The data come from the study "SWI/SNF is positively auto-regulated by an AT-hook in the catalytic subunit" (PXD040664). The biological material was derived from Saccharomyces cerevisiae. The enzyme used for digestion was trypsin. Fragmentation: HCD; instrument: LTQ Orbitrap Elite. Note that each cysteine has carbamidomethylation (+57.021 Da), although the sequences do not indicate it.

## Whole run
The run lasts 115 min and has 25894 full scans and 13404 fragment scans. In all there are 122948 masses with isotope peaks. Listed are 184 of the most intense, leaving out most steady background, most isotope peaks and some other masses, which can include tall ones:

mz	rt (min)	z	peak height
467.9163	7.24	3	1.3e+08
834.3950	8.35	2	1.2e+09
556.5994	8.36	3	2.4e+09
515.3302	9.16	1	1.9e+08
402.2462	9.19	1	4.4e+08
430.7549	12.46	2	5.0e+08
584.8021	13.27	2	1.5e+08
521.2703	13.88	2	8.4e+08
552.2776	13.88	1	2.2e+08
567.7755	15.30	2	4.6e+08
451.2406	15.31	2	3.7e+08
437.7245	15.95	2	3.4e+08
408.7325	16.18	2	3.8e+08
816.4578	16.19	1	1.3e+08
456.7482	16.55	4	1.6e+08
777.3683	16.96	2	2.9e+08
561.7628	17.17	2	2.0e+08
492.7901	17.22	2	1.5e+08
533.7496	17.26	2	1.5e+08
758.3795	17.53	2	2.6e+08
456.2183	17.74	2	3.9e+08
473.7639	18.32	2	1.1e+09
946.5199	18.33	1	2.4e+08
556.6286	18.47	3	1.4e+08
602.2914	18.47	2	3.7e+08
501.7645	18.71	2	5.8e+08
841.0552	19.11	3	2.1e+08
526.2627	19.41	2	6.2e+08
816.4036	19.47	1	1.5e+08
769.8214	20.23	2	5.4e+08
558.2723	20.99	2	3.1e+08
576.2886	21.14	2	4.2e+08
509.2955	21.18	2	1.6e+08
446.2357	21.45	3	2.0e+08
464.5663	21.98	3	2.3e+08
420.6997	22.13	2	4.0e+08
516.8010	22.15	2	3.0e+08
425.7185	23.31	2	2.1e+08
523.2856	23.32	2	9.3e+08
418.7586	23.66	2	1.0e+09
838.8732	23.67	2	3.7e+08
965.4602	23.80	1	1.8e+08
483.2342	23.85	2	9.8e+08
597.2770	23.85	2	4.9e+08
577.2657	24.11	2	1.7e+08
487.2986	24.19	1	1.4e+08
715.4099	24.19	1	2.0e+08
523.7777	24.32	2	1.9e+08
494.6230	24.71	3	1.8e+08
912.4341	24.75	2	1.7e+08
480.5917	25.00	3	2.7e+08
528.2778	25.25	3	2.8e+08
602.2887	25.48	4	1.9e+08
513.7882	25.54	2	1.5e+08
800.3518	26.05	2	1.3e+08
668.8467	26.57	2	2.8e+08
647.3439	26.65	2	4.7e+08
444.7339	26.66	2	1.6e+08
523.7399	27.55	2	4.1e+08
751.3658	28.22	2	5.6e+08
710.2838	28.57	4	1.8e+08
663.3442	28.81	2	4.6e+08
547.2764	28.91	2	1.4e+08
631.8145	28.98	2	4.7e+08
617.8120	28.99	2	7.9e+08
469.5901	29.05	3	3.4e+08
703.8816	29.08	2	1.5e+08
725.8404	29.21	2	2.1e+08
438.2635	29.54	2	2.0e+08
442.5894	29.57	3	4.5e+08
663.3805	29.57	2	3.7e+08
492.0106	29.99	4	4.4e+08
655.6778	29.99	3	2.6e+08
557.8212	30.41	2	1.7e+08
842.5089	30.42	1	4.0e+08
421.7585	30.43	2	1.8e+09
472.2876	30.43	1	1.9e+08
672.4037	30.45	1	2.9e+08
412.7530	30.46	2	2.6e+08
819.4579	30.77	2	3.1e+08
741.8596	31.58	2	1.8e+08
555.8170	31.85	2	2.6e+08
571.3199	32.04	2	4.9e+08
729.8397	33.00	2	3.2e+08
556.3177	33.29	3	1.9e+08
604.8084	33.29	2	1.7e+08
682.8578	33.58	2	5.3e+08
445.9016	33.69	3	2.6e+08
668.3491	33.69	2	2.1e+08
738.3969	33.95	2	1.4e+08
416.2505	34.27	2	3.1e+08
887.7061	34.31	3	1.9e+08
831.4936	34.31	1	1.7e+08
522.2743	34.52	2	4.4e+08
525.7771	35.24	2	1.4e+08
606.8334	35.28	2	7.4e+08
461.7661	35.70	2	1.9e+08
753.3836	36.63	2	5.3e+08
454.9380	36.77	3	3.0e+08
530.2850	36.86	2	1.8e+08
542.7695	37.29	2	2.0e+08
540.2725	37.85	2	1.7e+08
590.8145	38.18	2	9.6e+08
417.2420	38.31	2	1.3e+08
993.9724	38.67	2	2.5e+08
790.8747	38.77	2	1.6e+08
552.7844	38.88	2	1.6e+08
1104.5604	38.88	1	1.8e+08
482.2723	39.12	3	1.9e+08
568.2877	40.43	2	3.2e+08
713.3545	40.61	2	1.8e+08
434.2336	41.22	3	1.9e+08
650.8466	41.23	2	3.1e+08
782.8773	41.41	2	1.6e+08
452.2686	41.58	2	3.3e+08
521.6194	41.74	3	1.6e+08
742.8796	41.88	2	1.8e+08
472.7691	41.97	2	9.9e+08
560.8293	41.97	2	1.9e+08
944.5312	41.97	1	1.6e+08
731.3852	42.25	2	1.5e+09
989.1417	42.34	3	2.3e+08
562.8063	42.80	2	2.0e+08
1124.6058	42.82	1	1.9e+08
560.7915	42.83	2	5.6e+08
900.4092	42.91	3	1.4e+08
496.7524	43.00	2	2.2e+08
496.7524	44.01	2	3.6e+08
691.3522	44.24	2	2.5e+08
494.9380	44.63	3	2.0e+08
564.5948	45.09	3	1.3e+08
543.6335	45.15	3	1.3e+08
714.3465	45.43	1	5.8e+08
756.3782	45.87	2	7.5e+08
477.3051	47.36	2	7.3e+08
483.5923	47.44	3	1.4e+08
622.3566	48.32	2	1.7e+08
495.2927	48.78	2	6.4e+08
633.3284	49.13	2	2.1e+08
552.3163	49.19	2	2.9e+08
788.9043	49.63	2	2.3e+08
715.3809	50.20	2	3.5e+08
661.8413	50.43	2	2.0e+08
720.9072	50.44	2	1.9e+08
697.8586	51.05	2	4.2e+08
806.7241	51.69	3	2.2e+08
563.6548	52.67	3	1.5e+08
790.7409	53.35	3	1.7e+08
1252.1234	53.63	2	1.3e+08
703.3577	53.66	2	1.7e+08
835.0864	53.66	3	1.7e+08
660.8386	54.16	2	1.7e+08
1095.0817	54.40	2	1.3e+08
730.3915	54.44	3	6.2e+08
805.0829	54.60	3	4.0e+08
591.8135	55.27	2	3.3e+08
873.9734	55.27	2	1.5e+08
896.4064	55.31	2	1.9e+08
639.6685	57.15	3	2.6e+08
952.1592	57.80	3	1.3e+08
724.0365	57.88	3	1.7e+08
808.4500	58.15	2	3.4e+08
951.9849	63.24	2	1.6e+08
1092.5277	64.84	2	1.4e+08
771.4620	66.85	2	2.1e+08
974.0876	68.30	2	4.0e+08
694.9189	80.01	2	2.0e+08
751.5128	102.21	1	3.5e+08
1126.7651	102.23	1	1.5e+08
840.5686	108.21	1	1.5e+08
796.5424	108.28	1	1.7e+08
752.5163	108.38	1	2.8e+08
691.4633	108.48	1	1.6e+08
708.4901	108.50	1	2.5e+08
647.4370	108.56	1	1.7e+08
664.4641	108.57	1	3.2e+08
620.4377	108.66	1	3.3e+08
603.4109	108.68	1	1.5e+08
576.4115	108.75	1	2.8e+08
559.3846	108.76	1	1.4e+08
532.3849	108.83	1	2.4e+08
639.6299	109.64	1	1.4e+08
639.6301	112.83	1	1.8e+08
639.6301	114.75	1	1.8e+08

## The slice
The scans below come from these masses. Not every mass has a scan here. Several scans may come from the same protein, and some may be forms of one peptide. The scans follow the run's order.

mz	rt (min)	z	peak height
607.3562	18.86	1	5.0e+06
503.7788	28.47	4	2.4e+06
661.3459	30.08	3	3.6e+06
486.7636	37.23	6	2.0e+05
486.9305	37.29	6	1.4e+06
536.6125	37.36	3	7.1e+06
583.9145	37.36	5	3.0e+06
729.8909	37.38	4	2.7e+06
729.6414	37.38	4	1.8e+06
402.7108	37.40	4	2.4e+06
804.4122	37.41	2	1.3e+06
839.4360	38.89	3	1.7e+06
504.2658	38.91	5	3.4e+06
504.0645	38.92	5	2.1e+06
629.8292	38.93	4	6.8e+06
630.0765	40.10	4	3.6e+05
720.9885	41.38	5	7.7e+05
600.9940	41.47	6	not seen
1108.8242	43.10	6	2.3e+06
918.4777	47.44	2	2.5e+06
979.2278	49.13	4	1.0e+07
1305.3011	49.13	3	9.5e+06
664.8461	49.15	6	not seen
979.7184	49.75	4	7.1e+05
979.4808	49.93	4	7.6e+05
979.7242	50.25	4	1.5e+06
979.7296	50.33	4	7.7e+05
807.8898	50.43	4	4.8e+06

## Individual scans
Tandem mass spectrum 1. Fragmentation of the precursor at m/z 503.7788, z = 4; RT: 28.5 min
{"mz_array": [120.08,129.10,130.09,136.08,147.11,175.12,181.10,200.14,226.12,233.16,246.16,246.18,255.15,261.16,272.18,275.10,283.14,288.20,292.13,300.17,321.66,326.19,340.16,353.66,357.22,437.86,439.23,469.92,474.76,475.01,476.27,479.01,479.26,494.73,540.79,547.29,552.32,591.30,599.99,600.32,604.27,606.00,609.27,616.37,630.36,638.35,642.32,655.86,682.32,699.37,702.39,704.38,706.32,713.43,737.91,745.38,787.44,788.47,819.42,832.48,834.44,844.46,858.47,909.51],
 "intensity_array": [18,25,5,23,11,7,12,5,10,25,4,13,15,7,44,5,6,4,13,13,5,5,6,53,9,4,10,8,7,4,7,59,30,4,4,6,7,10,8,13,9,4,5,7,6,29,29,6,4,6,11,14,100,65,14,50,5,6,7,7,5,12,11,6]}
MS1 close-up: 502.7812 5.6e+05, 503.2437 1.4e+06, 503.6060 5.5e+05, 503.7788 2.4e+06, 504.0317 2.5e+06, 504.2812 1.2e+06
Hits:
1. VPQNVAGDKTAVKLDTEVK (prob. 0.99)
Protein: SWI/SNF global transcription activator complex subunit SWP82 (SWP82, P43554)
Assigned peaks:
* 147.11 = y1
* 246.18 = y2
* 476.27 = y4
* 591.30 = y5
* 704.38 = y6
* 832.48 = y7
* 552.32 = y10^2
* 616.37 = y11^2
* 702.39 = y13^2
* 737.91 = y14^2
* 787.44 = y15^2
* 844.46 = y16^2
* 606.00 = y17^3
* 638.35 = y18^3
* 479.01 = y18^4
* 439.23 = b4
* 129.10 = y1-H2O
* 130.09 = y1-NH3
* 479.26 = y18^4 13C

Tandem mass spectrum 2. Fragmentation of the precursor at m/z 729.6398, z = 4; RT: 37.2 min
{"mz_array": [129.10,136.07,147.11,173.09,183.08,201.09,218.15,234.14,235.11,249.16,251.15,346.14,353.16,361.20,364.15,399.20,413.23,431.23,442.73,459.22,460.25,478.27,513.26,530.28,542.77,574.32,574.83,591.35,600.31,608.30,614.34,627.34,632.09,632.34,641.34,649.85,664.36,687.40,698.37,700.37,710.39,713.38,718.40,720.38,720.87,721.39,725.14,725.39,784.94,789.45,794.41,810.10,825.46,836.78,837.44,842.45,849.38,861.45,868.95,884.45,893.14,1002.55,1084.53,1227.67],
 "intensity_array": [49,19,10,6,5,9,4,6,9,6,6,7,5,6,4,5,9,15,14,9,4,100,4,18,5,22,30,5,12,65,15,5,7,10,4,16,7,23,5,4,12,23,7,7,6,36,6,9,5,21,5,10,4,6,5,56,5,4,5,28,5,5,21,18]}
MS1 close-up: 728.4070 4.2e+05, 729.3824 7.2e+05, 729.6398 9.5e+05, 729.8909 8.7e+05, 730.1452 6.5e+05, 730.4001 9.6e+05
Hits:
1. DFKPPYIYSHVNKVPQNVAGDKTAVK (prob. 0.90)
Protein: SWI/SNF global transcription activator complex subunit SWP82 (SWP82, P43554)
Assigned peaks:
* 147.11 = y1
* 718.40 = y7
* 789.45 = y8
* 1227.67 = y12
* 614.34 = y12^2
* 784.94 = y15^2
* 810.10 = y22^3
* 842.45 = y23^3
* 632.09 = y23^4
* 861.45 = b7
* 431.23 = b7^2
* 129.10 = y1-H2O
* 825.46 = y16-H2O^2
* 235.11 = a2
* 725.14 = prec-H2O^4
* 725.39 = prec-NH3^4
* 136.07 = imm(Y)
* 632.34 = y23^4 13C

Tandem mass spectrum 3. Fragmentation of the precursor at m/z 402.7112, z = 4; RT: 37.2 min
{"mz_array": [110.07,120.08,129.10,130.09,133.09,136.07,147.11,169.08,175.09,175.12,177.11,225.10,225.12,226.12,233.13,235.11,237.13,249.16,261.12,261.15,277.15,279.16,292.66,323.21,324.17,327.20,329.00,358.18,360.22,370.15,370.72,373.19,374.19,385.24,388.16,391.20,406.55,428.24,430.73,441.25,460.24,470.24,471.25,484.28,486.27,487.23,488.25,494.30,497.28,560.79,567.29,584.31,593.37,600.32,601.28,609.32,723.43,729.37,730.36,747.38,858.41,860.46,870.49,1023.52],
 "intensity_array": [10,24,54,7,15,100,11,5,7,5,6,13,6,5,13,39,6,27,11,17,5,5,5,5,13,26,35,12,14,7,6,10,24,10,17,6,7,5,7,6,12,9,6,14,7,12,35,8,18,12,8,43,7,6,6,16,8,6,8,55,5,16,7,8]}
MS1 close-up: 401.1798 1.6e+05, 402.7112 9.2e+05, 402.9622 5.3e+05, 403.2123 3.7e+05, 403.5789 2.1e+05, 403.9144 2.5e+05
Hits:
1. DFKPPYIYSHVNK (prob. 0.99)
Protein: SWI/SNF global transcription activator complex subunit SWP82 (SWP82, P43554)
Assigned peaks:
* 147.11 = y1
* 261.15 = y2
* 360.22 = y3
* 497.28 = y4
* 584.31 = y5
* 292.66 = y5^2
* 747.38 = y6
* 374.19 = y6^2
* 860.46 = y7
* 430.73 = y7^2
* 1023.52 = y8
* 560.79 = y9^2
* 609.32 = y10^2
* 406.55 = y10^3
* 391.20 = b3
* 488.25 = b4
* 129.10 = y1-H2O
* 130.09 = y1-NH3
* 729.37 = y6-H2O
* 600.32 = y10-H2O^2
* 373.19 = b3-H2O
* 470.24 = b4-H2O
* 567.29 = b5-H2O
* 730.36 = b6-H2O
* 235.11 = a2
* 225.10 = internal-SH
* 233.13 = internal-PY-CO
* 237.13 = internal-HV
* 249.16 = internal-YI-CO
* 261.12 = internal-PY
* 277.15 = internal-YI
* 323.21 = internal-KPP
* 324.17 = internal-SHV
* 358.18 = internal-PPY
* 370.15 = internal-YSH-H2O
* 388.16 = internal-YSH
* 486.27 = internal-KPPY
* 487.23 = internal-YSHV
* 110.07 = imm(H)
* 120.08 = imm(F)
* 136.07 = imm(Y)

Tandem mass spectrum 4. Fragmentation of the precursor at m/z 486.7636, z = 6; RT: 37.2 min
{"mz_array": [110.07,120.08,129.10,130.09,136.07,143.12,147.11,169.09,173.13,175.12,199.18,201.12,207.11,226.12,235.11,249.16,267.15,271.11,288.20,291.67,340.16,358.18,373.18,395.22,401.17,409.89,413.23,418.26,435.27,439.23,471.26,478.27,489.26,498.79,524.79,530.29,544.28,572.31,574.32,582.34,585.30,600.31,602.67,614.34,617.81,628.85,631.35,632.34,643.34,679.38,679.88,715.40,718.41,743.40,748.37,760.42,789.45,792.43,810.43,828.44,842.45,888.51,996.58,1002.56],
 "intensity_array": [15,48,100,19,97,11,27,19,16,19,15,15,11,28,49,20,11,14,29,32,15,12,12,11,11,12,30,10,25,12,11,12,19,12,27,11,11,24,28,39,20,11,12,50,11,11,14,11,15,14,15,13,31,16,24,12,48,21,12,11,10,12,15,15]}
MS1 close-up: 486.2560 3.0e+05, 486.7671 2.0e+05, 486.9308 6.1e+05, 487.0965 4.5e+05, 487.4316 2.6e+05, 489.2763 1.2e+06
The same neutral mass as scan 2, in a different charge state and at about the same time. Shared peaks include scan 2's y1, y7, y8, y12^2 and y23^3.
Hits:
1. DFKPPYIYSHVNKVPQNVAGDKTAVK (prob. 0.90)
Protein: SWI/SNF global transcription activator complex subunit SWP82 (SWP82, P43554)
Assigned peaks:
* 147.11 = y1
* 418.26 = y4
* 718.41 = y7
* 789.45 = y8
* 395.22 = y8^2
* 888.51 = y9
* 1002.56 = y10
* 614.34 = y12^2
* 409.89 = y12^3
* 631.35 = y18^3
* 842.45 = y23^3
* 585.30 = b5
* 748.37 = b6
* 129.10 = y1-H2O
* 130.09 = y1-NH3
* 201.12 = y4-NH3^2
* 373.18 = b3-H2O
* 235.11 = a2
* 340.16 = internal-PQN
* 358.18 = internal-PPY
* 439.23 = internal-VPQN
* 471.26 = internal-PPYI
* 110.07 = imm(H)
* 120.08 = imm(F)
* 136.07 = imm(Y)

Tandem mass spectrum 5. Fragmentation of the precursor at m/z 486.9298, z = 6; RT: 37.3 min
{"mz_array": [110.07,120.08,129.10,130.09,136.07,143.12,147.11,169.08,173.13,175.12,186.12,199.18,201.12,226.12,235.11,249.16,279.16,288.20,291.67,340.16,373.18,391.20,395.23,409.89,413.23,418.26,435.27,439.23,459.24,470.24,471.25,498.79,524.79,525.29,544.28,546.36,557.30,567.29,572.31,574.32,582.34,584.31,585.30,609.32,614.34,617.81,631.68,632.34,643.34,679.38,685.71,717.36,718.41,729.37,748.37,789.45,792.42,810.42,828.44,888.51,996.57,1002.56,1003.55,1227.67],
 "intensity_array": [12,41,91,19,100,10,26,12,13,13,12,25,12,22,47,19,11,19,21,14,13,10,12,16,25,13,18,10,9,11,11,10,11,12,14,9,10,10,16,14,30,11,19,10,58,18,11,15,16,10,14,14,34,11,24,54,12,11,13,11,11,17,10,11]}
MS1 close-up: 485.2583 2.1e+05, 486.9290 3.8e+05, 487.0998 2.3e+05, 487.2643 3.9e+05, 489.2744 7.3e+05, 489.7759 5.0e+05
Hits:
1. DFKPPYIYSHVNKVPQNVAGDKTAVK selected as M+1 (prob. 0.75)
2. DFKPPYIYSHVN(+0.98)KVPQNVAGDKTAVK (prob. 0.10)
The extra dalton could be deamidation or an isotope peak.
Protein: SWI/SNF global transcription activator complex subunit SWP82 (SWP82, P43554)
Assigned peaks, assuming the first:
* 147.11 = y1
* 418.26 = y4
* 546.36 = y5
* 718.41 = y7
* 789.45 = y8
* 395.23 = y8^2
* 888.51 = y9
* 1002.56 = y10
* 1227.67 = y12
* 614.34 = y12^2
* 409.89 = y12^3
* 685.71 = y19^3
* 391.20 = b3
* 585.30 = b5
* 748.37 = b6
* 129.10 = y1-H2O
* 130.09 = y1-NH3
* 201.12 = y4-NH3^2
* 557.30 = y11-NH3^2
* 373.18 = b3-H2O
* 470.24 = b4-H2O
* 567.29 = b5-H2O
* 235.11 = a2
* 226.12 = internal-PQ
* 340.16 = internal-PQN
* 439.23 = internal-VPQN
* 110.07 = imm(H)
* 120.08 = imm(F)
* 136.07 = imm(Y)

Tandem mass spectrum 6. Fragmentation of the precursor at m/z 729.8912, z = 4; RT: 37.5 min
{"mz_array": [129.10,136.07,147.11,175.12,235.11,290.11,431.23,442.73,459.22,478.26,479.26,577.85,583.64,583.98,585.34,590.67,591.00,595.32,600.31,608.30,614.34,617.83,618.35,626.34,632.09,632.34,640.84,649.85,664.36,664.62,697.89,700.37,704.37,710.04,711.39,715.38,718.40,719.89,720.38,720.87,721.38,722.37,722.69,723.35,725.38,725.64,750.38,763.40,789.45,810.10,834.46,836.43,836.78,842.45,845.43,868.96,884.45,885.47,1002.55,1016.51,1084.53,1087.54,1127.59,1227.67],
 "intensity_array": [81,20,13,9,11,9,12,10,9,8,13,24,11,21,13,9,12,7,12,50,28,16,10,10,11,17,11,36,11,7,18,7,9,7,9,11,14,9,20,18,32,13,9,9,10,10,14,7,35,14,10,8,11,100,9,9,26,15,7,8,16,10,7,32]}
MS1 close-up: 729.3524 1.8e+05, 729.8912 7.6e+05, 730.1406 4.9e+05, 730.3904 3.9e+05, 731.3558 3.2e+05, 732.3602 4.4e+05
Hits:
1. DFKPPYIYSHVNKVPQNVAGDKTAVK selected as M+1 (prob. 0.70)
2. DFKPPYIYSHVN(+0.98)KVPQNVAGDKTAVK (prob. 0.20)
The extra dalton could be deamidation or an isotope peak.
Protein: SWI/SNF global transcription activator complex subunit SWP82 (SWP82, P43554)
Assigned peaks, assuming the first:
* 147.11 = y1
* 718.40 = y7
* 789.45 = y8
* 1002.55 = y10
* 1227.67 = y12
* 614.34 = y12^2
* 834.46 = y16^2
* 810.10 = y22^3
* 842.45 = y23^3
* 632.09 = y23^4
* 431.23 = b7^2
* 129.10 = y1-H2O
* 836.43 = b14-NH3^2
* 884.45 = b15-H2O^2
* 235.11 = a2
* 725.38 = prec-NH3^4
* 136.07 = imm(Y)
* 632.34 = y23^4 13C
* 725.64 = prec-NH3^4 13C

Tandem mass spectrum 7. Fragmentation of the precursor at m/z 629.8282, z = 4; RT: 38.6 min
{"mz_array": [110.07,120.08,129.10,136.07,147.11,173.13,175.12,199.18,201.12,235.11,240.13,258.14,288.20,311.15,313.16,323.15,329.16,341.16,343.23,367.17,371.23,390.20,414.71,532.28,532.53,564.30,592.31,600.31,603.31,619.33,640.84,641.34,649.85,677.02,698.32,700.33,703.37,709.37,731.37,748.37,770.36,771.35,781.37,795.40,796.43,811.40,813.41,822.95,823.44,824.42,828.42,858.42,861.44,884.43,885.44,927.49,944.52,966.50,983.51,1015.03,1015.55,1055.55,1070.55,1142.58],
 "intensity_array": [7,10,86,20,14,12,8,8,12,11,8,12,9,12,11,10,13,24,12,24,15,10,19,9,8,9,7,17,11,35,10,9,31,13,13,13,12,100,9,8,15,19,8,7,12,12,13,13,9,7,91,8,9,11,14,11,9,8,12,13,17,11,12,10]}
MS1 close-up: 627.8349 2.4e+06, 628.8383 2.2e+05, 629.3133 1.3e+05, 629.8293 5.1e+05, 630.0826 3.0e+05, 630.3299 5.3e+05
Compared with scan 2, this peptide measures about 399.25 Da lighter. Shared peaks include scan 2's b7 and y1. Moved by the same mass, divided by the ion's charge: scan 2's y8 to 390.20 (y4 here), y12 to 828.42 (y8 here), y12^2 to 414.71 (y8^2 here), y22^3 to 677.02 (y18^3 here), y23^3 to 709.37 (y19^3 here).
Hits:
1. DFKPPYIYSHVNKVPQNVAGDK (prob. 0.99)
Protein: SWI/SNF global transcription activator complex subunit SWP82 (SWP82, P43554)
Assigned peaks:
* 147.11 = y1
* 390.20 = y4
* 603.31 = y6
* 731.37 = y7
* 828.42 = y8
* 414.71 = y8^2
* 927.49 = y9
* 703.37 = y13^2
* 966.50 = y17^2
* 1015.03 = y18^2
* 677.02 = y18^3
* 709.37 = y19^3
* 532.28 = y19^4
* 564.30 = y20^4
* 748.37 = b6
* 861.44 = b7
* 795.40 = b13^2
* 129.10 = y1-H2O
* 811.40 = y8-NH3
* 1055.55 = b18-NH3^2
* 235.11 = a2
* 110.07 = imm(H)
* 120.08 = imm(F)
* 136.07 = imm(Y)
* 532.53 = y19^4 13C

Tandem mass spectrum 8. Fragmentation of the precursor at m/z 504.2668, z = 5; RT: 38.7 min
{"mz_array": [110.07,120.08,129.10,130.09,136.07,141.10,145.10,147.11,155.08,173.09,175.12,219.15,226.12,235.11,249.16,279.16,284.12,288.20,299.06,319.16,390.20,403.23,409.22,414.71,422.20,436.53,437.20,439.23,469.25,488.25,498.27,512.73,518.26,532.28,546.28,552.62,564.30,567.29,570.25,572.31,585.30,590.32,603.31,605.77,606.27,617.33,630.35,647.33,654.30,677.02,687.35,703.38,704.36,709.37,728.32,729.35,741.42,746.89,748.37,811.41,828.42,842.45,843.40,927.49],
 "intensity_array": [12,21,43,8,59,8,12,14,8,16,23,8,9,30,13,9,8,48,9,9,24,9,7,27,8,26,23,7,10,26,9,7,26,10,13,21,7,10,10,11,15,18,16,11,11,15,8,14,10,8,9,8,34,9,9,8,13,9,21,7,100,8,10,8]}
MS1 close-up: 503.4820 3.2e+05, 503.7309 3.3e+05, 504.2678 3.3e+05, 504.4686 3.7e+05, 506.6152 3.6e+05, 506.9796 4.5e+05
Hits:
1. DFKPPYIYSHVNKVPQNVAGDK selected as M+1 (prob. 0.99)
Protein: SWI/SNF global transcription activator complex subunit SWP82 (SWP82, P43554)
Assigned peaks:
* 147.11 = y1
* 319.16 = y3
* 390.20 = y4
* 603.31 = y6
* 828.42 = y8
* 414.71 = y8^2
* 927.49 = y9
* 703.38 = y13^2
* 469.25 = y13^3
* 746.89 = y14^2
* 498.27 = y14^3
* 552.62 = y15^3
* 590.32 = y16^3
* 677.02 = y18^3
* 709.37 = y19^3
* 488.25 = b4
* 585.30 = b5
* 748.37 = b6
* 129.10 = y1-H2O
* 130.09 = y1-NH3
* 567.29 = b5-H2O
* 235.11 = a2
* 226.12 = internal-PQ
* 439.23 = internal-VPQN
* 110.07 = imm(H)
* 120.08 = imm(F)
* 136.07 = imm(Y)

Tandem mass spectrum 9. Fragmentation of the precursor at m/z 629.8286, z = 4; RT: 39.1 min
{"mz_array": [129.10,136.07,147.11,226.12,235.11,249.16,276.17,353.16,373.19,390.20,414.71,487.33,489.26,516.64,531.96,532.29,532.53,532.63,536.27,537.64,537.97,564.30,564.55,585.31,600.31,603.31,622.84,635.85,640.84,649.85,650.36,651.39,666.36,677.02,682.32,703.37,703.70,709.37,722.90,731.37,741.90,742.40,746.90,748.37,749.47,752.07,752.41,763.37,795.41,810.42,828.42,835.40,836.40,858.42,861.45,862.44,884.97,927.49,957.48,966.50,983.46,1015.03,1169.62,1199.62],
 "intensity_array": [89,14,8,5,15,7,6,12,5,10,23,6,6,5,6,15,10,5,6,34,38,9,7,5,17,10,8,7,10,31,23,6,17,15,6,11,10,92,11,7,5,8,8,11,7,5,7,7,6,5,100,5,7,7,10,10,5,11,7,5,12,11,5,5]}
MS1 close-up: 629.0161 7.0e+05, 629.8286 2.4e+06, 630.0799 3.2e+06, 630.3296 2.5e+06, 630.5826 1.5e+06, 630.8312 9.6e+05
The same precursor as scan 7. Recurring here: that scan's y8^2, y9, y13^2, y17^2, y18^2, y18^3, y19^3 and y20^4.
Hits:
1. DFKPPYIYSHVNKVPQNVAGDK (prob. 0.99)
Protein: SWI/SNF global transcription activator complex subunit SWP82 (SWP82, P43554)
Assigned peaks:
* 147.11 = y1
* 390.20 = y4
* 489.26 = y5
* 603.31 = y6
* 731.37 = y7
* 828.42 = y8
* 414.71 = y8^2
* 927.49 = y9
* 1169.62 = y11
* 703.37 = y13^2
* 746.90 = y14^2
* 884.97 = y16^2
* 966.50 = y17^2
* 1015.03 = y18^2
* 677.02 = y18^3
* 709.37 = y19^3
* 752.07 = y20^3
* 564.30 = y20^4
* 748.37 = b6
* 861.45 = b7
* 795.41 = b13^2
* 129.10 = y1-H2O
* 810.42 = y8-H2O
* 373.19 = b3-H2O
* 235.11 = a2
* 226.12 = internal-PQ
* 276.17 = internal-FK
* 136.07 = imm(Y)
* 564.55 = y20^4 13C
* 752.41 = y20^3 13C

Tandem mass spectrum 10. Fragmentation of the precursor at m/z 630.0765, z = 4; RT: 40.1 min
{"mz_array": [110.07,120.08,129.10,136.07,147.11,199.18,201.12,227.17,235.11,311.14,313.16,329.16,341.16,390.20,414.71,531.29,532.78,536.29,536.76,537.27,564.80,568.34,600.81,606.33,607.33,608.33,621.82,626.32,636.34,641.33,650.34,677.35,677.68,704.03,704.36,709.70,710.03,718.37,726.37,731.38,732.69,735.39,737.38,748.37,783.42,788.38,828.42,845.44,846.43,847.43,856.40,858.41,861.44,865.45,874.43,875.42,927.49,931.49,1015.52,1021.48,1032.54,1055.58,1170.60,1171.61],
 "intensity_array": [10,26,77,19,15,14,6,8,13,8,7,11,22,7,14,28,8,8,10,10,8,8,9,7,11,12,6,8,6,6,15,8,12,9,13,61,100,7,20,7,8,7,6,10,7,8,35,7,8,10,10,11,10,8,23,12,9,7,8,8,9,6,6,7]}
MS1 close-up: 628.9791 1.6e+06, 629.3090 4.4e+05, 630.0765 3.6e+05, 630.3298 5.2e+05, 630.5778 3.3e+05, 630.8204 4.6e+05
Relative to scan 9, the neutral mass is about 0.99 Da heavier. Recurring here: that scan's b6, b7, y1, y4, y7, y8, y8^2 and y9. Moved by the same mass, divided by the ion's charge: that scan's y11 to 1170.60, y18^2 to 1015.52, y18^3 to 677.35, y19^3 to 709.70.
Hits:
1. DFKPPYIYSHVN(+0.98)KVPQNVAGDK (prob. 0.95)
Protein: SWI/SNF global transcription activator complex subunit SWP82 (SWP82, P43554)
Assigned peaks:
* 147.11 = y1
* 390.20 = y4
* 731.38 = y7
* 828.42 = y8
* 414.71 = y8^2
* 927.49 = y9
* 1055.58 = y10
* 1170.60 = y11
* 1015.52 = y18^2
* 677.35 = y18^3
* 709.70 = y19^3
* 748.37 = b6
* 861.44 = b7
* 845.44 = b14^2
* 710.03 = b18^3
* 129.10 = y1-H2O
* 235.11 = a2
* 537.27 = internal-PYIY
* 110.07 = imm(H)
* 120.08 = imm(F)
* 136.07 = imm(Y)
* 677.68 = y18^3 13C
* 1171.61 = y11 13C

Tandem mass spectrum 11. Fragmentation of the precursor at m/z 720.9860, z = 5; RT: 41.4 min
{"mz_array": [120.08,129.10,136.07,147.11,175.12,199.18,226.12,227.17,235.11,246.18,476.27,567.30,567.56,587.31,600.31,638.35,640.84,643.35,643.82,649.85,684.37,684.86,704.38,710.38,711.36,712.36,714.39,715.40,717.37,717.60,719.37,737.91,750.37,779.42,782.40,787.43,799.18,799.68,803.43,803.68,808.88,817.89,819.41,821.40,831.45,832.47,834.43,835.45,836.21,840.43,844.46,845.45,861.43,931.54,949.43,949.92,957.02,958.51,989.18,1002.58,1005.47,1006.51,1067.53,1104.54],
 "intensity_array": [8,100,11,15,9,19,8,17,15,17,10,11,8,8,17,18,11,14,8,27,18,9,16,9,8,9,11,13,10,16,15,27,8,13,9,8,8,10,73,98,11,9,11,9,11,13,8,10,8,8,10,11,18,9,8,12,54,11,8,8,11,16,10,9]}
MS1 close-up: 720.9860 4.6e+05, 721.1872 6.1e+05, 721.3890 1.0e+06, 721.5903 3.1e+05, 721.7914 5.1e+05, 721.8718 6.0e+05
Against scan 4, the neutral mass is about 685.36 Da heavier. Recurring here: that scan's y1. Moved by the same mass, divided by the ion's charge: that scan's y8^2 to 737.91 (y14^2 here), y12^2 to 957.02 (y18^2 here), y12^3 to 638.35 (y18^3 here).
Hits:
1. DFKPPYIYSHVNKVPQNVAGDKTAVKLDTEVK (prob. 0.90)
Protein: SWI/SNF global transcription activator complex subunit SWP82 (SWP82, P43554)
Assigned peaks:
* 147.11 = y1
* 246.18 = y2
* 476.27 = y4
* 704.38 = y6
* 832.47 = y7
* 931.54 = y8
* 1002.58 = y9
* 737.91 = y14^2
* 787.43 = y15^2
* 844.46 = y16^2
* 957.02 = y18^2
* 638.35 = y18^3
* 861.43 = b7
* 129.10 = y1-H2O
* 835.45 = y16-H2O^2
* 1006.51 = b8-H2O
* 235.11 = a2
* 717.37 = prec-H2O^5
* 120.08 = imm(F)
* 136.07 = imm(Y)

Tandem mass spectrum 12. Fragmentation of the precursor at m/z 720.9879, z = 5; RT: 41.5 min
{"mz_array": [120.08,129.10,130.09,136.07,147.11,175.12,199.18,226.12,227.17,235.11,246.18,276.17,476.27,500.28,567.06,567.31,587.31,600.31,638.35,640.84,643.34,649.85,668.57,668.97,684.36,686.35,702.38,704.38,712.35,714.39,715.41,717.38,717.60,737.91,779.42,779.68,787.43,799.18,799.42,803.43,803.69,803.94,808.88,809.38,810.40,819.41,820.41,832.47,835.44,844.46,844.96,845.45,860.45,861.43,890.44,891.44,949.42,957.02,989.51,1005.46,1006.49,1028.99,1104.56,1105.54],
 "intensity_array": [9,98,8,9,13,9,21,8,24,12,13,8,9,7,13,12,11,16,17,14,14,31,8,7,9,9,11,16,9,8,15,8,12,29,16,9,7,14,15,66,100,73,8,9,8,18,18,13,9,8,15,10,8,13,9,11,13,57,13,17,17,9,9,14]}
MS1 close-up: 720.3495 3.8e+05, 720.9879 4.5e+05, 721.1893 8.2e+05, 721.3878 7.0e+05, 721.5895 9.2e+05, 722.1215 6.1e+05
The same precursor as scan 11 and at about the same time. Shared peaks include scan 11's y4, y6, y7, y14^2, y15^2, y16^2, y18^2 and y18^3.
Hits:
1. DFKPPYIYSHVNKVPQNVAGDKTAVKLDTEVK (prob. 0.90)
Protein: SWI/SNF global transcription activator complex subunit SWP82 (SWP82, P43554)
Assigned peaks:
* 147.11 = y1
* 246.18 = y2
* 476.27 = y4
* 704.38 = y6
* 832.47 = y7
* 702.38 = y13^2
* 737.91 = y14^2
* 787.43 = y15^2
* 844.46 = y16^2
* 957.02 = y18^2
* 638.35 = y18^3
* 129.10 = y1-H2O
* 130.09 = y1-NH3
* 1006.49 = b8-H2O
* 235.11 = a2
* 717.38 = prec-H2O^5
* 120.08 = imm(F)
* 136.07 = imm(Y)
* 844.96 = y16^2 13C

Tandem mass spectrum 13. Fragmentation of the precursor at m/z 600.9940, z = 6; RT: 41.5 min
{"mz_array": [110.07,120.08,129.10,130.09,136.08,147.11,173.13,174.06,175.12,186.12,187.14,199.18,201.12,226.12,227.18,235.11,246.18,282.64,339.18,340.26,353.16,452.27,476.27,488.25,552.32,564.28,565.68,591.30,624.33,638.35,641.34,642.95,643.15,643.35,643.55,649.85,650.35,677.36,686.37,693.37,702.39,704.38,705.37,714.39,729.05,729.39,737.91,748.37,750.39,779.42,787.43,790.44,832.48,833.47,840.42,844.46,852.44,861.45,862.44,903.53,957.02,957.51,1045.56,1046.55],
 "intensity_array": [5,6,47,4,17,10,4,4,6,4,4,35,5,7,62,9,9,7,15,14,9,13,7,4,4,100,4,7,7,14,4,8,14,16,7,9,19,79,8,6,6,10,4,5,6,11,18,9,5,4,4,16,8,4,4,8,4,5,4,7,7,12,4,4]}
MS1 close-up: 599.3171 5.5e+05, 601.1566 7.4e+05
The same neutral mass as scan 12, at another charge and at about the same time. Shared peaks include that scan's y6, y7, y13^2, y14^2, y15^2, y16^2, y18^2 and y18^3.
Hits:
1. DFKPPYIYSHVNKVPQNVAGDKTAVKLDTEVK (prob. 0.90)
Protein: SWI/SNF global transcription activator complex subunit SWP82 (SWP82, P43554)
Assigned peaks:
* 147.11 = y1
* 246.18 = y2
* 476.27 = y4
* 591.30 = y5
* 704.38 = y6
* 832.48 = y7
* 552.32 = y10^2
* 702.39 = y13^2
* 737.91 = y14^2
* 787.43 = y15^2
* 844.46 = y16^2
* 957.02 = y18^2
* 638.35 = y18^3
* 488.25 = b4
* 748.37 = b6
* 861.45 = b7
* 129.10 = y1-H2O
* 130.09 = y1-NH3
* 686.37 = y6-H2O
* 729.39 = y14-NH3^2
* 235.11 = a2
* 110.07 = imm(H)
* 120.08 = imm(F)
* 136.08 = imm(Y)

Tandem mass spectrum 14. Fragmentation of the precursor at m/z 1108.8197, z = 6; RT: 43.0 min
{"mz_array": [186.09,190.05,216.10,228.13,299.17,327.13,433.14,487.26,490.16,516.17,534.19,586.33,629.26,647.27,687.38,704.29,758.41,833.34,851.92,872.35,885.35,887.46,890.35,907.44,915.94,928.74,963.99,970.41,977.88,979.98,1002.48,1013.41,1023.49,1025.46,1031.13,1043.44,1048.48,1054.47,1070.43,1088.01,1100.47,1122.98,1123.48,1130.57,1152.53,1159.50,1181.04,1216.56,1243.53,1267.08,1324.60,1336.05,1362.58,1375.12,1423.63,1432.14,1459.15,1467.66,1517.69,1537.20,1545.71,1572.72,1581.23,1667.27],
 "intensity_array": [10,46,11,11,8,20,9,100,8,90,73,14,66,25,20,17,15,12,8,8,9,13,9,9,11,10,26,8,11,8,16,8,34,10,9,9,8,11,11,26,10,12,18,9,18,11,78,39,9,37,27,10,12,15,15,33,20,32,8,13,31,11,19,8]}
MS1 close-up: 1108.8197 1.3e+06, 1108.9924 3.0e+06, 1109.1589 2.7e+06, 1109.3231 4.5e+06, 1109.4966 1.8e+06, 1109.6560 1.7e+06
Hits: unidentified

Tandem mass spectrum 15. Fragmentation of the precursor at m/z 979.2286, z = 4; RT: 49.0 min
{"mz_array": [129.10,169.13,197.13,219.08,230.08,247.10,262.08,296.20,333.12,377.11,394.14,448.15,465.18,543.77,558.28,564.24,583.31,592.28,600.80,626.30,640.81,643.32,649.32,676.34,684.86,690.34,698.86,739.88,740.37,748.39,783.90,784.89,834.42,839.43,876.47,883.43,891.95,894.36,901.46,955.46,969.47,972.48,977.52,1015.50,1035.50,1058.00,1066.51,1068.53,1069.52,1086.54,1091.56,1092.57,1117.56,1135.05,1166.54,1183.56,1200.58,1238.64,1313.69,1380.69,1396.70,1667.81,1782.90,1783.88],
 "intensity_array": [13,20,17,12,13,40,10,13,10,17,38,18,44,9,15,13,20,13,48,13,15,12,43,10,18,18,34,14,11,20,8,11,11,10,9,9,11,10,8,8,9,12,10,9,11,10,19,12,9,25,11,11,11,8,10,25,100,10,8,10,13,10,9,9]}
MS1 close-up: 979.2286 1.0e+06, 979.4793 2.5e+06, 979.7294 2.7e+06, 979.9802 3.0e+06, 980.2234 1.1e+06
Hits:
1. LDTEVKNTNANPVVATDPVAAKPDNLANFSNEVAM(+15.99)NN (prob. 0.90)
Protein: SWI/SNF global transcription activator complex subunit SWP82 (SWP82, P43554)
Assigned peaks:
* 247.10 = y2
* 394.14 = y3
* 465.18 = y4
* 564.24 = y5
* 894.36 = y8
* 1066.51 = y20^2
* 558.28 = b5
* 901.46 = b8
* 1015.50 = b9
* 1086.54 = b10
* 543.77 = b10^2
* 1200.58 = b11
* 600.80 = b11^2
* 649.32 = b12^2
* 1396.70 = b13
* 698.86 = b13^2
* 748.39 = b14^2
* 783.90 = b15^2
* 891.95 = b17^2
* 1117.56 = b32^3
* 230.08 = y2-NH3
* 377.11 = y3-NH3
* 448.15 = y4-NH3
* 1058.00 = y20-NH3^2
* 1068.53 = b10-H2O
* 1069.52 = b10-NH3
* 1183.56 = b11-NH3
* 592.28 = b11-NH3^2
* 640.81 = b12-NH3^2
* 690.34 = b13-NH3^2
* 739.88 = b14-NH3^2
* 883.43 = b17-NH3^2
* 169.13 = internal-PV-CO
* 197.13 = internal-PV
* 219.08 = internal-AM(+15.99)
* 262.08 = internal-M(+15.99)N
* 296.20 = internal-PVV
* 333.12 = internal-AM(+15.99)N
* 583.31 = internal-PVVATD

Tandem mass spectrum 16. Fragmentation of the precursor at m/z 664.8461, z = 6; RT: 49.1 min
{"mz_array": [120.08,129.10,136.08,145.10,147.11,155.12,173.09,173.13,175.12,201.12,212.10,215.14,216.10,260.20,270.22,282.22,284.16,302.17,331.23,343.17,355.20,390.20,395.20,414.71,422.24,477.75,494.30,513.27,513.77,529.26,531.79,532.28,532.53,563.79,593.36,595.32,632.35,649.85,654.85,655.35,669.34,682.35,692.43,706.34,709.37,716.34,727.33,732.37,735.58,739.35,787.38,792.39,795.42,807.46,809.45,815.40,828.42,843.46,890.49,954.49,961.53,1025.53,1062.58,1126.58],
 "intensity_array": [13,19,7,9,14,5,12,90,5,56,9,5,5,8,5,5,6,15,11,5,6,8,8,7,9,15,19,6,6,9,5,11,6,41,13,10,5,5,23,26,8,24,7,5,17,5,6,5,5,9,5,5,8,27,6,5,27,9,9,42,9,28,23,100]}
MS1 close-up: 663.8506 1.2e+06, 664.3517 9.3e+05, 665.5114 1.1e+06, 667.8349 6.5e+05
Against scan 9, this peptide measures about 1467.75 Da heavier. Shared peaks include that scan's y1, y4, y8, y8^2 and y19^3.
Hits:
1. VPNPNFLGNCNIKDFKPPYIYSHVNKVPQNVAGDK (prob. 0.60)
2. something unlisted (prob. 0.40)
Protein: SWI/SNF global transcription activator complex subunit SWP82 (SWP82, P43554), if the peptide is right
Assigned peaks:
* 147.11 = y1
* 390.20 = y4
* 828.42 = y8
* 414.71 = y8^2
* 709.37 = y19^3
* 669.34 = b6
* 792.39 = b14^2
* 129.10 = y1-H2O
* 120.08 = imm(F)
* 136.08 = imm(Y)

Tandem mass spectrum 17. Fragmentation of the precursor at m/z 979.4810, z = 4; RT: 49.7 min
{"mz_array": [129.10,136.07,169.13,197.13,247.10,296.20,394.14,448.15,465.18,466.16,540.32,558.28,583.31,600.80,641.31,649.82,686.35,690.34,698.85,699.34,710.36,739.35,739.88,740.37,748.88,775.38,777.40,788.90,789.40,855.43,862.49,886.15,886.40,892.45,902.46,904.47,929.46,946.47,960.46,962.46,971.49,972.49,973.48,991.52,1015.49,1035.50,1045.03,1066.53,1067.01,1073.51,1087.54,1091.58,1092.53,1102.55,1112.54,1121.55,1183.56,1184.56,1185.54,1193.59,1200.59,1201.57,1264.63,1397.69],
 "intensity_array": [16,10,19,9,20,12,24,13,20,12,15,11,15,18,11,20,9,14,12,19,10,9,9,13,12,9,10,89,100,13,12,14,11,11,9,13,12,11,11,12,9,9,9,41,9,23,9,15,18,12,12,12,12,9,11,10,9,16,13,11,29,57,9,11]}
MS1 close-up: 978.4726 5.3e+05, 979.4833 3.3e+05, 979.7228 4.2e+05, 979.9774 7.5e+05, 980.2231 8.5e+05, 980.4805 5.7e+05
Relative to scan 15, this peptide measures about 1.01 Da heavier. The peaks in common include scan 15's b5, y2, y3 and y4. Moved by the same mass, divided by the ion's charge: that scan's b8 to 902.46, b10 to 1087.54, b11 to 1201.57, b12^2 to 649.82, b13 to 1397.69.
Hits:
1. LDTEVKN(+0.98)TNANPVVATDPVAAKPDNLANFSNEVAM(+15.99)NN (prob. 0.60)
2. LDTEVKNTN(+0.98)ANPVVATDPVAAKPDNLANFSNEVAM(+15.99)NN (prob. 0.15)
3. LDTEVKNTNAN(+0.98)PVVATDPVAAKPDNLANFSNEVAM(+15.99)NN (prob. 0.10)
4. something unlisted (prob. 0.15)
The peaks do not settle the modification site.
Protein: SWI/SNF global transcription activator complex subunit SWP82 (SWP82, P43554), if the peptide is right
Assigned peaks, assuming the first:
* 247.10 = y2
* 394.14 = y3
* 465.18 = y4
* 558.28 = b5
* 902.46 = b8
* 1087.54 = b10
* 1201.57 = b11
* 649.82 = b12^2
* 1397.69 = b13
* 699.34 = b13^2
* 748.88 = b14^2
* 892.45 = b17^2
* 448.15 = y4-NH3
* 1183.56 = b11-H2O
* 1184.56 = b11-NH3
* 641.31 = b12-NH3^2
* 690.34 = b13-H2O^2
* 739.88 = b14-H2O^2
* 740.37 = b14-NH3^2
* 775.38 = b15-H2O^2
* 296.20 = internal-PVV
* 583.31 = internal-PVVATD

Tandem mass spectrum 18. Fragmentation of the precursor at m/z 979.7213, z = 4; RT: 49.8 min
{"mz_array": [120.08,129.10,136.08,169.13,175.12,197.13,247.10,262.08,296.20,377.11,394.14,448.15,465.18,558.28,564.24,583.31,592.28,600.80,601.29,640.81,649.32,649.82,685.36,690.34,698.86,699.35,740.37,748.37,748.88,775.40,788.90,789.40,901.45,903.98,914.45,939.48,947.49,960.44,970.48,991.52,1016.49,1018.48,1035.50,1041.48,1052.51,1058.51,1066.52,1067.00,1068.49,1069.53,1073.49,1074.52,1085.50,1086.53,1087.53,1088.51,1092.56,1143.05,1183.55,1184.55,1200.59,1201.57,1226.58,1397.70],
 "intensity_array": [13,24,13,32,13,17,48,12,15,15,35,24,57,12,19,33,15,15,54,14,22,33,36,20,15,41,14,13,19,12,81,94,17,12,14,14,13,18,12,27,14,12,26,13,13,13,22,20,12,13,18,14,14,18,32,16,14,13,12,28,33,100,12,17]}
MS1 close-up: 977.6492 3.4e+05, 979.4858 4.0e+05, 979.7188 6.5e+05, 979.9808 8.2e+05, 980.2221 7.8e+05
Hits:
1. LDTEVKNTN(+0.98)ANPVVATDPVAAKPDNLAN(+0.98)FSNEVAM(+15.99)NN (prob. 0.20)
2. LDTEVKNTN(+0.98)ANPVVATDPVAAKPDN(+0.98)LANFSNEVAM(+15.99)NN (prob. 0.20)
3. LDTEVKNTN(+0.98)ANPVVATDPVAAKPDNLANFSN(+0.98)EVAM(+15.99)NN (prob. 0.15)
4. LDTEVKN(+0.98)TNANPVVATDPVAAKPDNLAN(+0.98)FSNEVAM(+15.99)NN (prob. 0.10)
5. something unlisted (prob. 0.35)
The peaks do not settle the modification site.
Protein: SWI/SNF global transcription activator complex subunit SWP82 (SWP82, P43554), if the peptide is right
Assigned peaks, assuming the first:
* 247.10 = y2
* 394.14 = y3
* 465.18 = y4
* 564.24 = y5
* 1018.48 = y19^2
* 1067.00 = y20^2
* 558.28 = b5
* 1016.49 = b9
* 1087.53 = b10
* 1201.57 = b11
* 601.29 = b11^2
* 649.82 = b12^2
* 1397.70 = b13
* 699.35 = b13^2
* 748.88 = b14^2
* 377.11 = y3-NH3
* 448.15 = y4-NH3
* 960.44 = y18-NH3^2
* 1183.55 = b11-H2O
* 1184.55 = b11-NH3
* 592.28 = b11-H2O^2
* 640.81 = b12-H2O^2
* 690.34 = b13-H2O^2
* 740.37 = b14-NH3^2
* 775.40 = b15-H2O^2
* 169.13 = internal-PV-CO
* 197.13 = internal-PV
* 262.08 = internal-M(+15.99)N
* 296.20 = internal-PVV
* 583.31 = internal-PVVATD
* 120.08 = imm(F)

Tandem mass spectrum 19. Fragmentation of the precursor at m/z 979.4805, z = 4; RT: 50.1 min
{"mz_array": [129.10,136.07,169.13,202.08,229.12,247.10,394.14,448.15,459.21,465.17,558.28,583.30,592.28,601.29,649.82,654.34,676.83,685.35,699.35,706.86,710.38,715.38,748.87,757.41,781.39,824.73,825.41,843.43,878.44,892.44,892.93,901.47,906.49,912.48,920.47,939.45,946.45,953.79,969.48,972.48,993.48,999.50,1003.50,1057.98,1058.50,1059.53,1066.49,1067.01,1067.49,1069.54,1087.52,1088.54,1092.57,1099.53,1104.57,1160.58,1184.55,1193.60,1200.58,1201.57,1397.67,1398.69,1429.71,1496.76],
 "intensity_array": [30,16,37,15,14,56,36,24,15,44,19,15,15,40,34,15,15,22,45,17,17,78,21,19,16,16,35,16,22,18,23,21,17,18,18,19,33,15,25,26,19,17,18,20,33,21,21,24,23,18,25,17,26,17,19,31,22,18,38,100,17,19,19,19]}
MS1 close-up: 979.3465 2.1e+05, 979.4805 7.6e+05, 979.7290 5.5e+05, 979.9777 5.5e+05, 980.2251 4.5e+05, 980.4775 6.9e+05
Against scan 15, the neutral mass is about 1.01 Da heavier. Shared peaks include scan 15's b5, b8, y2, y3, y4 and y20^2. Shifted by that mass, divided by the ion's charge: that scan's b11 to 1201.57, b11^2 to 601.29, b12^2 to 649.82, b13^2 to 699.35, b17^2 to 892.44.
Hits:
1. LDTEVKNTN(+0.98)ANPVVATDPVAAKPDNLANFSNEVAM(+15.99)NN (prob. 0.50)
2. LDTEVKN(+0.98)TNANPVVATDPVAAKPDNLANFSNEVAM(+15.99)NN (prob. 0.30)
3. LDTEVKNTNAN(+0.98)PVVATDPVAAKPDNLANFSNEVAM(+15.99)NN (prob. 0.05)
4. something unlisted (prob. 0.15)
The peaks do not settle the modification site.
Protein: SWI/SNF global transcription activator complex subunit SWP82 (SWP82, P43554)
Assigned peaks, assuming the first:
* 247.10 = y2
* 394.14 = y3
* 465.17 = y4
* 1066.49 = y20^2
* 229.12 = b2
* 459.21 = b4
* 558.28 = b5
* 901.47 = b8
* 1087.52 = b10
* 1201.57 = b11
* 601.29 = b11^2
* 649.82 = b12^2
* 1397.67 = b13
* 699.35 = b13^2
* 1496.76 = b14
* 748.87 = b14^2
* 892.44 = b17^2
* 448.15 = y4-NH3
* 1057.98 = y20-NH3^2
* 1184.55 = b11-NH3
* 592.28 = b11-H2O^2
* 1059.53 = a10
* 583.30 = internal-PVVATD

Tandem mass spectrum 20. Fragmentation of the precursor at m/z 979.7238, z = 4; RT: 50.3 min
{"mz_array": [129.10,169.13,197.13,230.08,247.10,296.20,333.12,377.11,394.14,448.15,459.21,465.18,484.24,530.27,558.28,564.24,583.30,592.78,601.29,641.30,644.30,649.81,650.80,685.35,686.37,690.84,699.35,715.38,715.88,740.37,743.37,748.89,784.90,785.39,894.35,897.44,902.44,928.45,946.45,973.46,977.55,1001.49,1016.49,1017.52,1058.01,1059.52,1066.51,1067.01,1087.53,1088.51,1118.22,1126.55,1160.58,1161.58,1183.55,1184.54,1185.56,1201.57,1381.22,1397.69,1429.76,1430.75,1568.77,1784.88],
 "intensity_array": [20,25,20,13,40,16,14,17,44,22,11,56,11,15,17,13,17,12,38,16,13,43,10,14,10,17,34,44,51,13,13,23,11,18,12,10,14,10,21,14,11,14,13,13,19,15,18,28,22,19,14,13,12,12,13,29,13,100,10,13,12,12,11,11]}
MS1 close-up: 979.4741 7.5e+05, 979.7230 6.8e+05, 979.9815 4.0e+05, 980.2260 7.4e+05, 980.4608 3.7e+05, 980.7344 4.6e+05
Hits:
1. LDTEVKN(+0.98)TNANPVVATDPVAAKPDNLANFSNEVAM(+15.99)NN selected as M+1 (prob. 0.70)
2. LDTEVKN(+0.98)TNANPVVATDPVAAKPDN(+0.98)LANFSNEVAM(+15.99)NN (prob. 0.10)
3. LDTEVKN(+0.98)TNANPVVATDPVAAKPDNLAN(+0.98)FSNEVAM(+15.99)NN (prob. 0.05)
4. something unlisted (prob. 0.15)
Protein: SWI/SNF global transcription activator complex subunit SWP82 (SWP82, P43554)
Assigned peaks, assuming the first:
* 247.10 = y2
* 394.14 = y3
* 465.18 = y4
* 564.24 = y5
* 894.35 = y8
* 1066.51 = y20^2
* 459.21 = b4
* 558.28 = b5
* 686.37 = b6
* 902.44 = b8
* 1016.49 = b9
* 1087.53 = b10
* 1201.57 = b11
* 601.29 = b11^2
* 649.81 = b12^2
* 1397.69 = b13
* 699.35 = b13^2
* 748.89 = b14^2
* 230.08 = y2-NH3
* 377.11 = y3-NH3
* 448.15 = y4-NH3
* 1058.01 = y20-NH3^2
* 1183.55 = b11-H2O
* 1184.54 = b11-NH3
* 592.78 = b11-NH3^2
* 641.30 = b12-NH3^2
* 690.84 = b13-NH3^2
* 740.37 = b14-NH3^2
* 1017.52 = b20-NH3^2
* 169.13 = internal-PV-CO
* 197.13 = internal-PV
* 296.20 = internal-PVV
* 333.12 = internal-AM(+15.99)N
* 583.30 = internal-PVVATD
* 1067.01 = y20^2 13C

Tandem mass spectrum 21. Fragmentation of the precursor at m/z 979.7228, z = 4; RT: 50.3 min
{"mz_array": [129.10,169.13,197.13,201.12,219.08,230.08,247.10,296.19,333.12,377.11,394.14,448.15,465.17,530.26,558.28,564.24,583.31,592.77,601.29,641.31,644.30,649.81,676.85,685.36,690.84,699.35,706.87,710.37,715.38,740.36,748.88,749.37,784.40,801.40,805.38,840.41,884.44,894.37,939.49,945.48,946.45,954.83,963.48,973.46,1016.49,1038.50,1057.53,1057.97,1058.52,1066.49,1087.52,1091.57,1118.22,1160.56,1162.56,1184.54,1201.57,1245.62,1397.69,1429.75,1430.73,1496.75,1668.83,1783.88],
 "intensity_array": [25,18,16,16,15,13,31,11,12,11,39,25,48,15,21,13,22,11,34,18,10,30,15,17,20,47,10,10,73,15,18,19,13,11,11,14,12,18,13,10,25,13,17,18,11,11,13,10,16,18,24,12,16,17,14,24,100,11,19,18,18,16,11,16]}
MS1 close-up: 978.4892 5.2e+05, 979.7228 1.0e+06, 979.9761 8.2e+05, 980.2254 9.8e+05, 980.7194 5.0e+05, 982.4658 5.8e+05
Hits:
1. LDTEVKN(+0.98)TNANPVVATDPVAAKPDNLANFSNEVAM(+15.99)NN selected as M+1 (prob. 0.60)
2. LDTEVKN(+0.98)TNANPVVATDPVAAKPDN(+0.98)LANFSNEVAM(+15.99)NN (prob. 0.15)
3. LDTEVKN(+0.98)TNANPVVATDPVAAKPDNLAN(+0.98)FSNEVAM(+15.99)NN (prob. 0.10)
4. something unlisted (prob. 0.15)
Protein: SWI/SNF global transcription activator complex subunit SWP82 (SWP82, P43554)
Assigned peaks, assuming the first:
* 247.10 = y2
* 394.14 = y3
* 465.17 = y4
* 564.24 = y5
* 894.37 = y8
* 1066.49 = y20^2
* 558.28 = b5
* 801.40 = b7
* 1016.49 = b9
* 1087.52 = b10
* 1201.57 = b11
* 601.29 = b11^2
* 649.81 = b12^2
* 1397.69 = b13
* 699.35 = b13^2
* 1496.75 = b14
* 748.88 = b14^2
* 784.40 = b15^2
* 1668.83 = b16
* 1783.88 = b17
* 230.08 = y2-NH3
* 377.11 = y3-NH3
* 448.15 = y4-NH3
* 884.44 = b8-H2O
* 1184.54 = b11-NH3
* 592.77 = b11-NH3^2
* 641.31 = b12-NH3^2
* 690.84 = b13-NH3^2
* 740.36 = b14-NH3^2
* 201.12 = a2
* 169.13 = internal-PV-CO
* 197.13 = internal-PV
* 219.08 = internal-AM(+15.99)
* 296.19 = internal-PVV
* 333.12 = internal-AM(+15.99)N
* 583.31 = internal-PVVATD

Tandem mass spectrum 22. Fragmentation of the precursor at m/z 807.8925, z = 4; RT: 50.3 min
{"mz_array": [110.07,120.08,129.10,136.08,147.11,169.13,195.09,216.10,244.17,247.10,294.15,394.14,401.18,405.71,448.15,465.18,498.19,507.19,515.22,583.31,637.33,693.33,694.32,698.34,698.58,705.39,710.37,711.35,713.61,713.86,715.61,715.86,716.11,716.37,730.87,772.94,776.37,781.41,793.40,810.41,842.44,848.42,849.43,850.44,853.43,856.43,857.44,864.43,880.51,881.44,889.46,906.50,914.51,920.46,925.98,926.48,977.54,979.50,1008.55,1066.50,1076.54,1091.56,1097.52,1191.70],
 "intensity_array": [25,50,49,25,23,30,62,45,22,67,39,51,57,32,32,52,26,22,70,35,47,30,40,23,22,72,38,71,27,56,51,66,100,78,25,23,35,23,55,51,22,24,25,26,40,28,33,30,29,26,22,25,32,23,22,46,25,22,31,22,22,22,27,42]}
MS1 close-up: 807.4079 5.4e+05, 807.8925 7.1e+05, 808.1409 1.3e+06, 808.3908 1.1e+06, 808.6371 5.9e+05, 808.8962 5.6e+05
Against scan 15, the neutral mass is about 685.34 Da lighter. Recurring here: that scan's y2, y3, y4 and y20^2. Moved by the same mass: that scan's b13 to 711.35 (b7 here).
Hits:
1. NTNANPVVATDPVAAKPDNLANFSNEVAM(+15.99)NN (prob. 0.90)
Protein: SWI/SNF global transcription activator complex subunit SWP82 (SWP82, P43554)
Assigned peaks:
* 247.10 = y2
* 394.14 = y3
* 465.18 = y4
* 1066.50 = y20^2
* 216.10 = b2
* 401.18 = b4
* 515.22 = b5
* 711.35 = b7
* 810.41 = b8
* 881.44 = b9
* 1097.52 = b11
* 448.15 = y4-NH3
* 498.19 = b5-NH3
* 693.33 = b7-H2O
* 694.32 = b7-NH3
* 864.43 = b9-NH3
* 583.31 = internal-PVVATD
* 120.08 = imm(F)

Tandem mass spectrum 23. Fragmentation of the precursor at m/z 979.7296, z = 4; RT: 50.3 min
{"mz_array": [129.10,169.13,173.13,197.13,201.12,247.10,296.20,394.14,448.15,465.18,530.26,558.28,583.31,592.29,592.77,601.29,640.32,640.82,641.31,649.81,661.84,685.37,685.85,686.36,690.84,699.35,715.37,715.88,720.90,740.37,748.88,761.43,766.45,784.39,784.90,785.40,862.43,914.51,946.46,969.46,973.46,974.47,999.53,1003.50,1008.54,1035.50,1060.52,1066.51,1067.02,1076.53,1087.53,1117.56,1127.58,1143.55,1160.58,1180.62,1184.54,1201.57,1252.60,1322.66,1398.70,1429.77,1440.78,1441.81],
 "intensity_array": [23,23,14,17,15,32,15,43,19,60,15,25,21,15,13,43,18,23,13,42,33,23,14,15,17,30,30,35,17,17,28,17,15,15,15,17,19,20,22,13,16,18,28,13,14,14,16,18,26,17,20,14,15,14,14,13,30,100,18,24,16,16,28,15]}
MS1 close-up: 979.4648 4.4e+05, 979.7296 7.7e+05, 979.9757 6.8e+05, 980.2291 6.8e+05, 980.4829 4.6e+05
Hits:
1. LDTEVKNTN(+0.98)ANPVVATDPVAAKPDNLANFSNEVAM(+15.99)NN selected as M+1 (prob. 0.75)
2. something unlisted (prob. 0.25)
Protein: SWI/SNF global transcription activator complex subunit SWP82 (SWP82, P43554), if the peptide is right
Assigned peaks:
* 247.10 = y2
* 394.14 = y3
* 465.18 = y4
* 1066.51 = y20^2
* 558.28 = b5
* 1087.53 = b10
* 1201.57 = b11
* 601.29 = b11^2
* 649.81 = b12^2
* 699.35 = b13^2
* 748.88 = b14^2
* 448.15 = y4-NH3
* 1184.54 = b11-NH3
* 592.29 = b11-H2O^2
* 592.77 = b11-NH3^2
* 641.31 = b12-NH3^2
* 690.84 = b13-NH3^2
* 740.37 = b14-NH3^2
* 201.12 = a2
* 169.13 = internal-PV-CO
* 197.13 = internal-PV
* 296.20 = internal-PVV
* 583.31 = internal-PVVATD
* 1067.02 = y20^2 13C

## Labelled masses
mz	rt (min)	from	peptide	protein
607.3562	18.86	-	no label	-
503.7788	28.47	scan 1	VPQNVAGDKTAVKLDTEVK	SWP82
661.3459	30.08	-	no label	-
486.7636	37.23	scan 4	DFKPPYIYSHVNKVPQNVAGDKTAVK	SWP82
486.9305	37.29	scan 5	DFKPPYIYSHVNKVPQNVAGDKTAVK selected as M+1 (uncertain)	SWP82
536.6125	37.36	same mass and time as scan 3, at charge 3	DFKPPYIYSHVNK	SWP82
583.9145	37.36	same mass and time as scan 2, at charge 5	DFKPPYIYSHVNKVPQNVAGDKTAVK	SWP82
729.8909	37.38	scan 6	DFKPPYIYSHVNKVPQNVAGDKTAVK selected as M+1 (uncertain)	SWP82
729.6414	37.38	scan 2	DFKPPYIYSHVNKVPQNVAGDKTAVK	SWP82
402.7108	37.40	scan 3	DFKPPYIYSHVNK	SWP82
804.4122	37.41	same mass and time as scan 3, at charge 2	DFKPPYIYSHVNK	SWP82
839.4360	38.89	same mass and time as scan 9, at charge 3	DFKPPYIYSHVNKVPQNVAGDK	SWP82
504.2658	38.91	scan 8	DFKPPYIYSHVNKVPQNVAGDK selected as M+1	SWP82
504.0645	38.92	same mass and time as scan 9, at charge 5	DFKPPYIYSHVNKVPQNVAGDK	SWP82
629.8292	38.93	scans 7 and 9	DFKPPYIYSHVNKVPQNVAGDK	SWP82
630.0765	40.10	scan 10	DFKPPYIYSHVN(+0.98)KVPQNVAGDK	SWP82
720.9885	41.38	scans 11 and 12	DFKPPYIYSHVNKVPQNVAGDKTAVKLDTEVK	SWP82
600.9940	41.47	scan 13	DFKPPYIYSHVNKVPQNVAGDKTAVKLDTEVK	SWP82
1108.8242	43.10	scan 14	no label	-
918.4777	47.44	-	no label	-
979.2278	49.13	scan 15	LDTEVKNTNANPVVATDPVAAKPDNLANFSNEVAM(+15.99)NN	SWP82
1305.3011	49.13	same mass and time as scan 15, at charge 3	LDTEVKNTNANPVVATDPVAAKPDNLANFSNEVAM(+15.99)NN	SWP82
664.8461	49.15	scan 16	VPNPNFLGNCNIKDFKPPYIYSHVNKVPQNVAGDK (uncertain)	SWP82, if the peptide is right
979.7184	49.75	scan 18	LDTEVKNTN(+0.98)ANPVVATDPVAAKPDNLAN(+0.98)FSNEVAM(+15.99)NN (only a guess)	SWP82, if the peptide is right
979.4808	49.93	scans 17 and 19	LDTEVKN(+0.98)TNANPVVATDPVAAKPDNLANFSNEVAM(+15.99)NN (uncertain)	SWP82, if the peptide is right
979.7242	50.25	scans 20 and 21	LDTEVKN(+0.98)TNANPVVATDPVAAKPDNLANFSNEVAM(+15.99)NN selected as M+1 (modification uncertain)	SWP82
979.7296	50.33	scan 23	LDTEVKNTN(+0.98)ANPVVATDPVAAKPDNLANFSNEVAM(+15.99)NN selected as M+1 (uncertain)	SWP82, if the peptide is right
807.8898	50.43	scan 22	NTNANPVVATDPVAAKPDNLANFSNEVAM(+15.99)NN	SWP82

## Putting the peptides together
- Scans 1, 2, 3, 4, 5, 6, 7, 8, 9, 10, 11, 12, 13, 15, 19, 20, 21 and 22: 7 peptides of SWI/SNF global transcription activator complex subunit SWP82 (SWP82, P43554). These scans cover residues 561-623 of its 623 residues. Scans 16, 17, 18 and 23 may belong here too.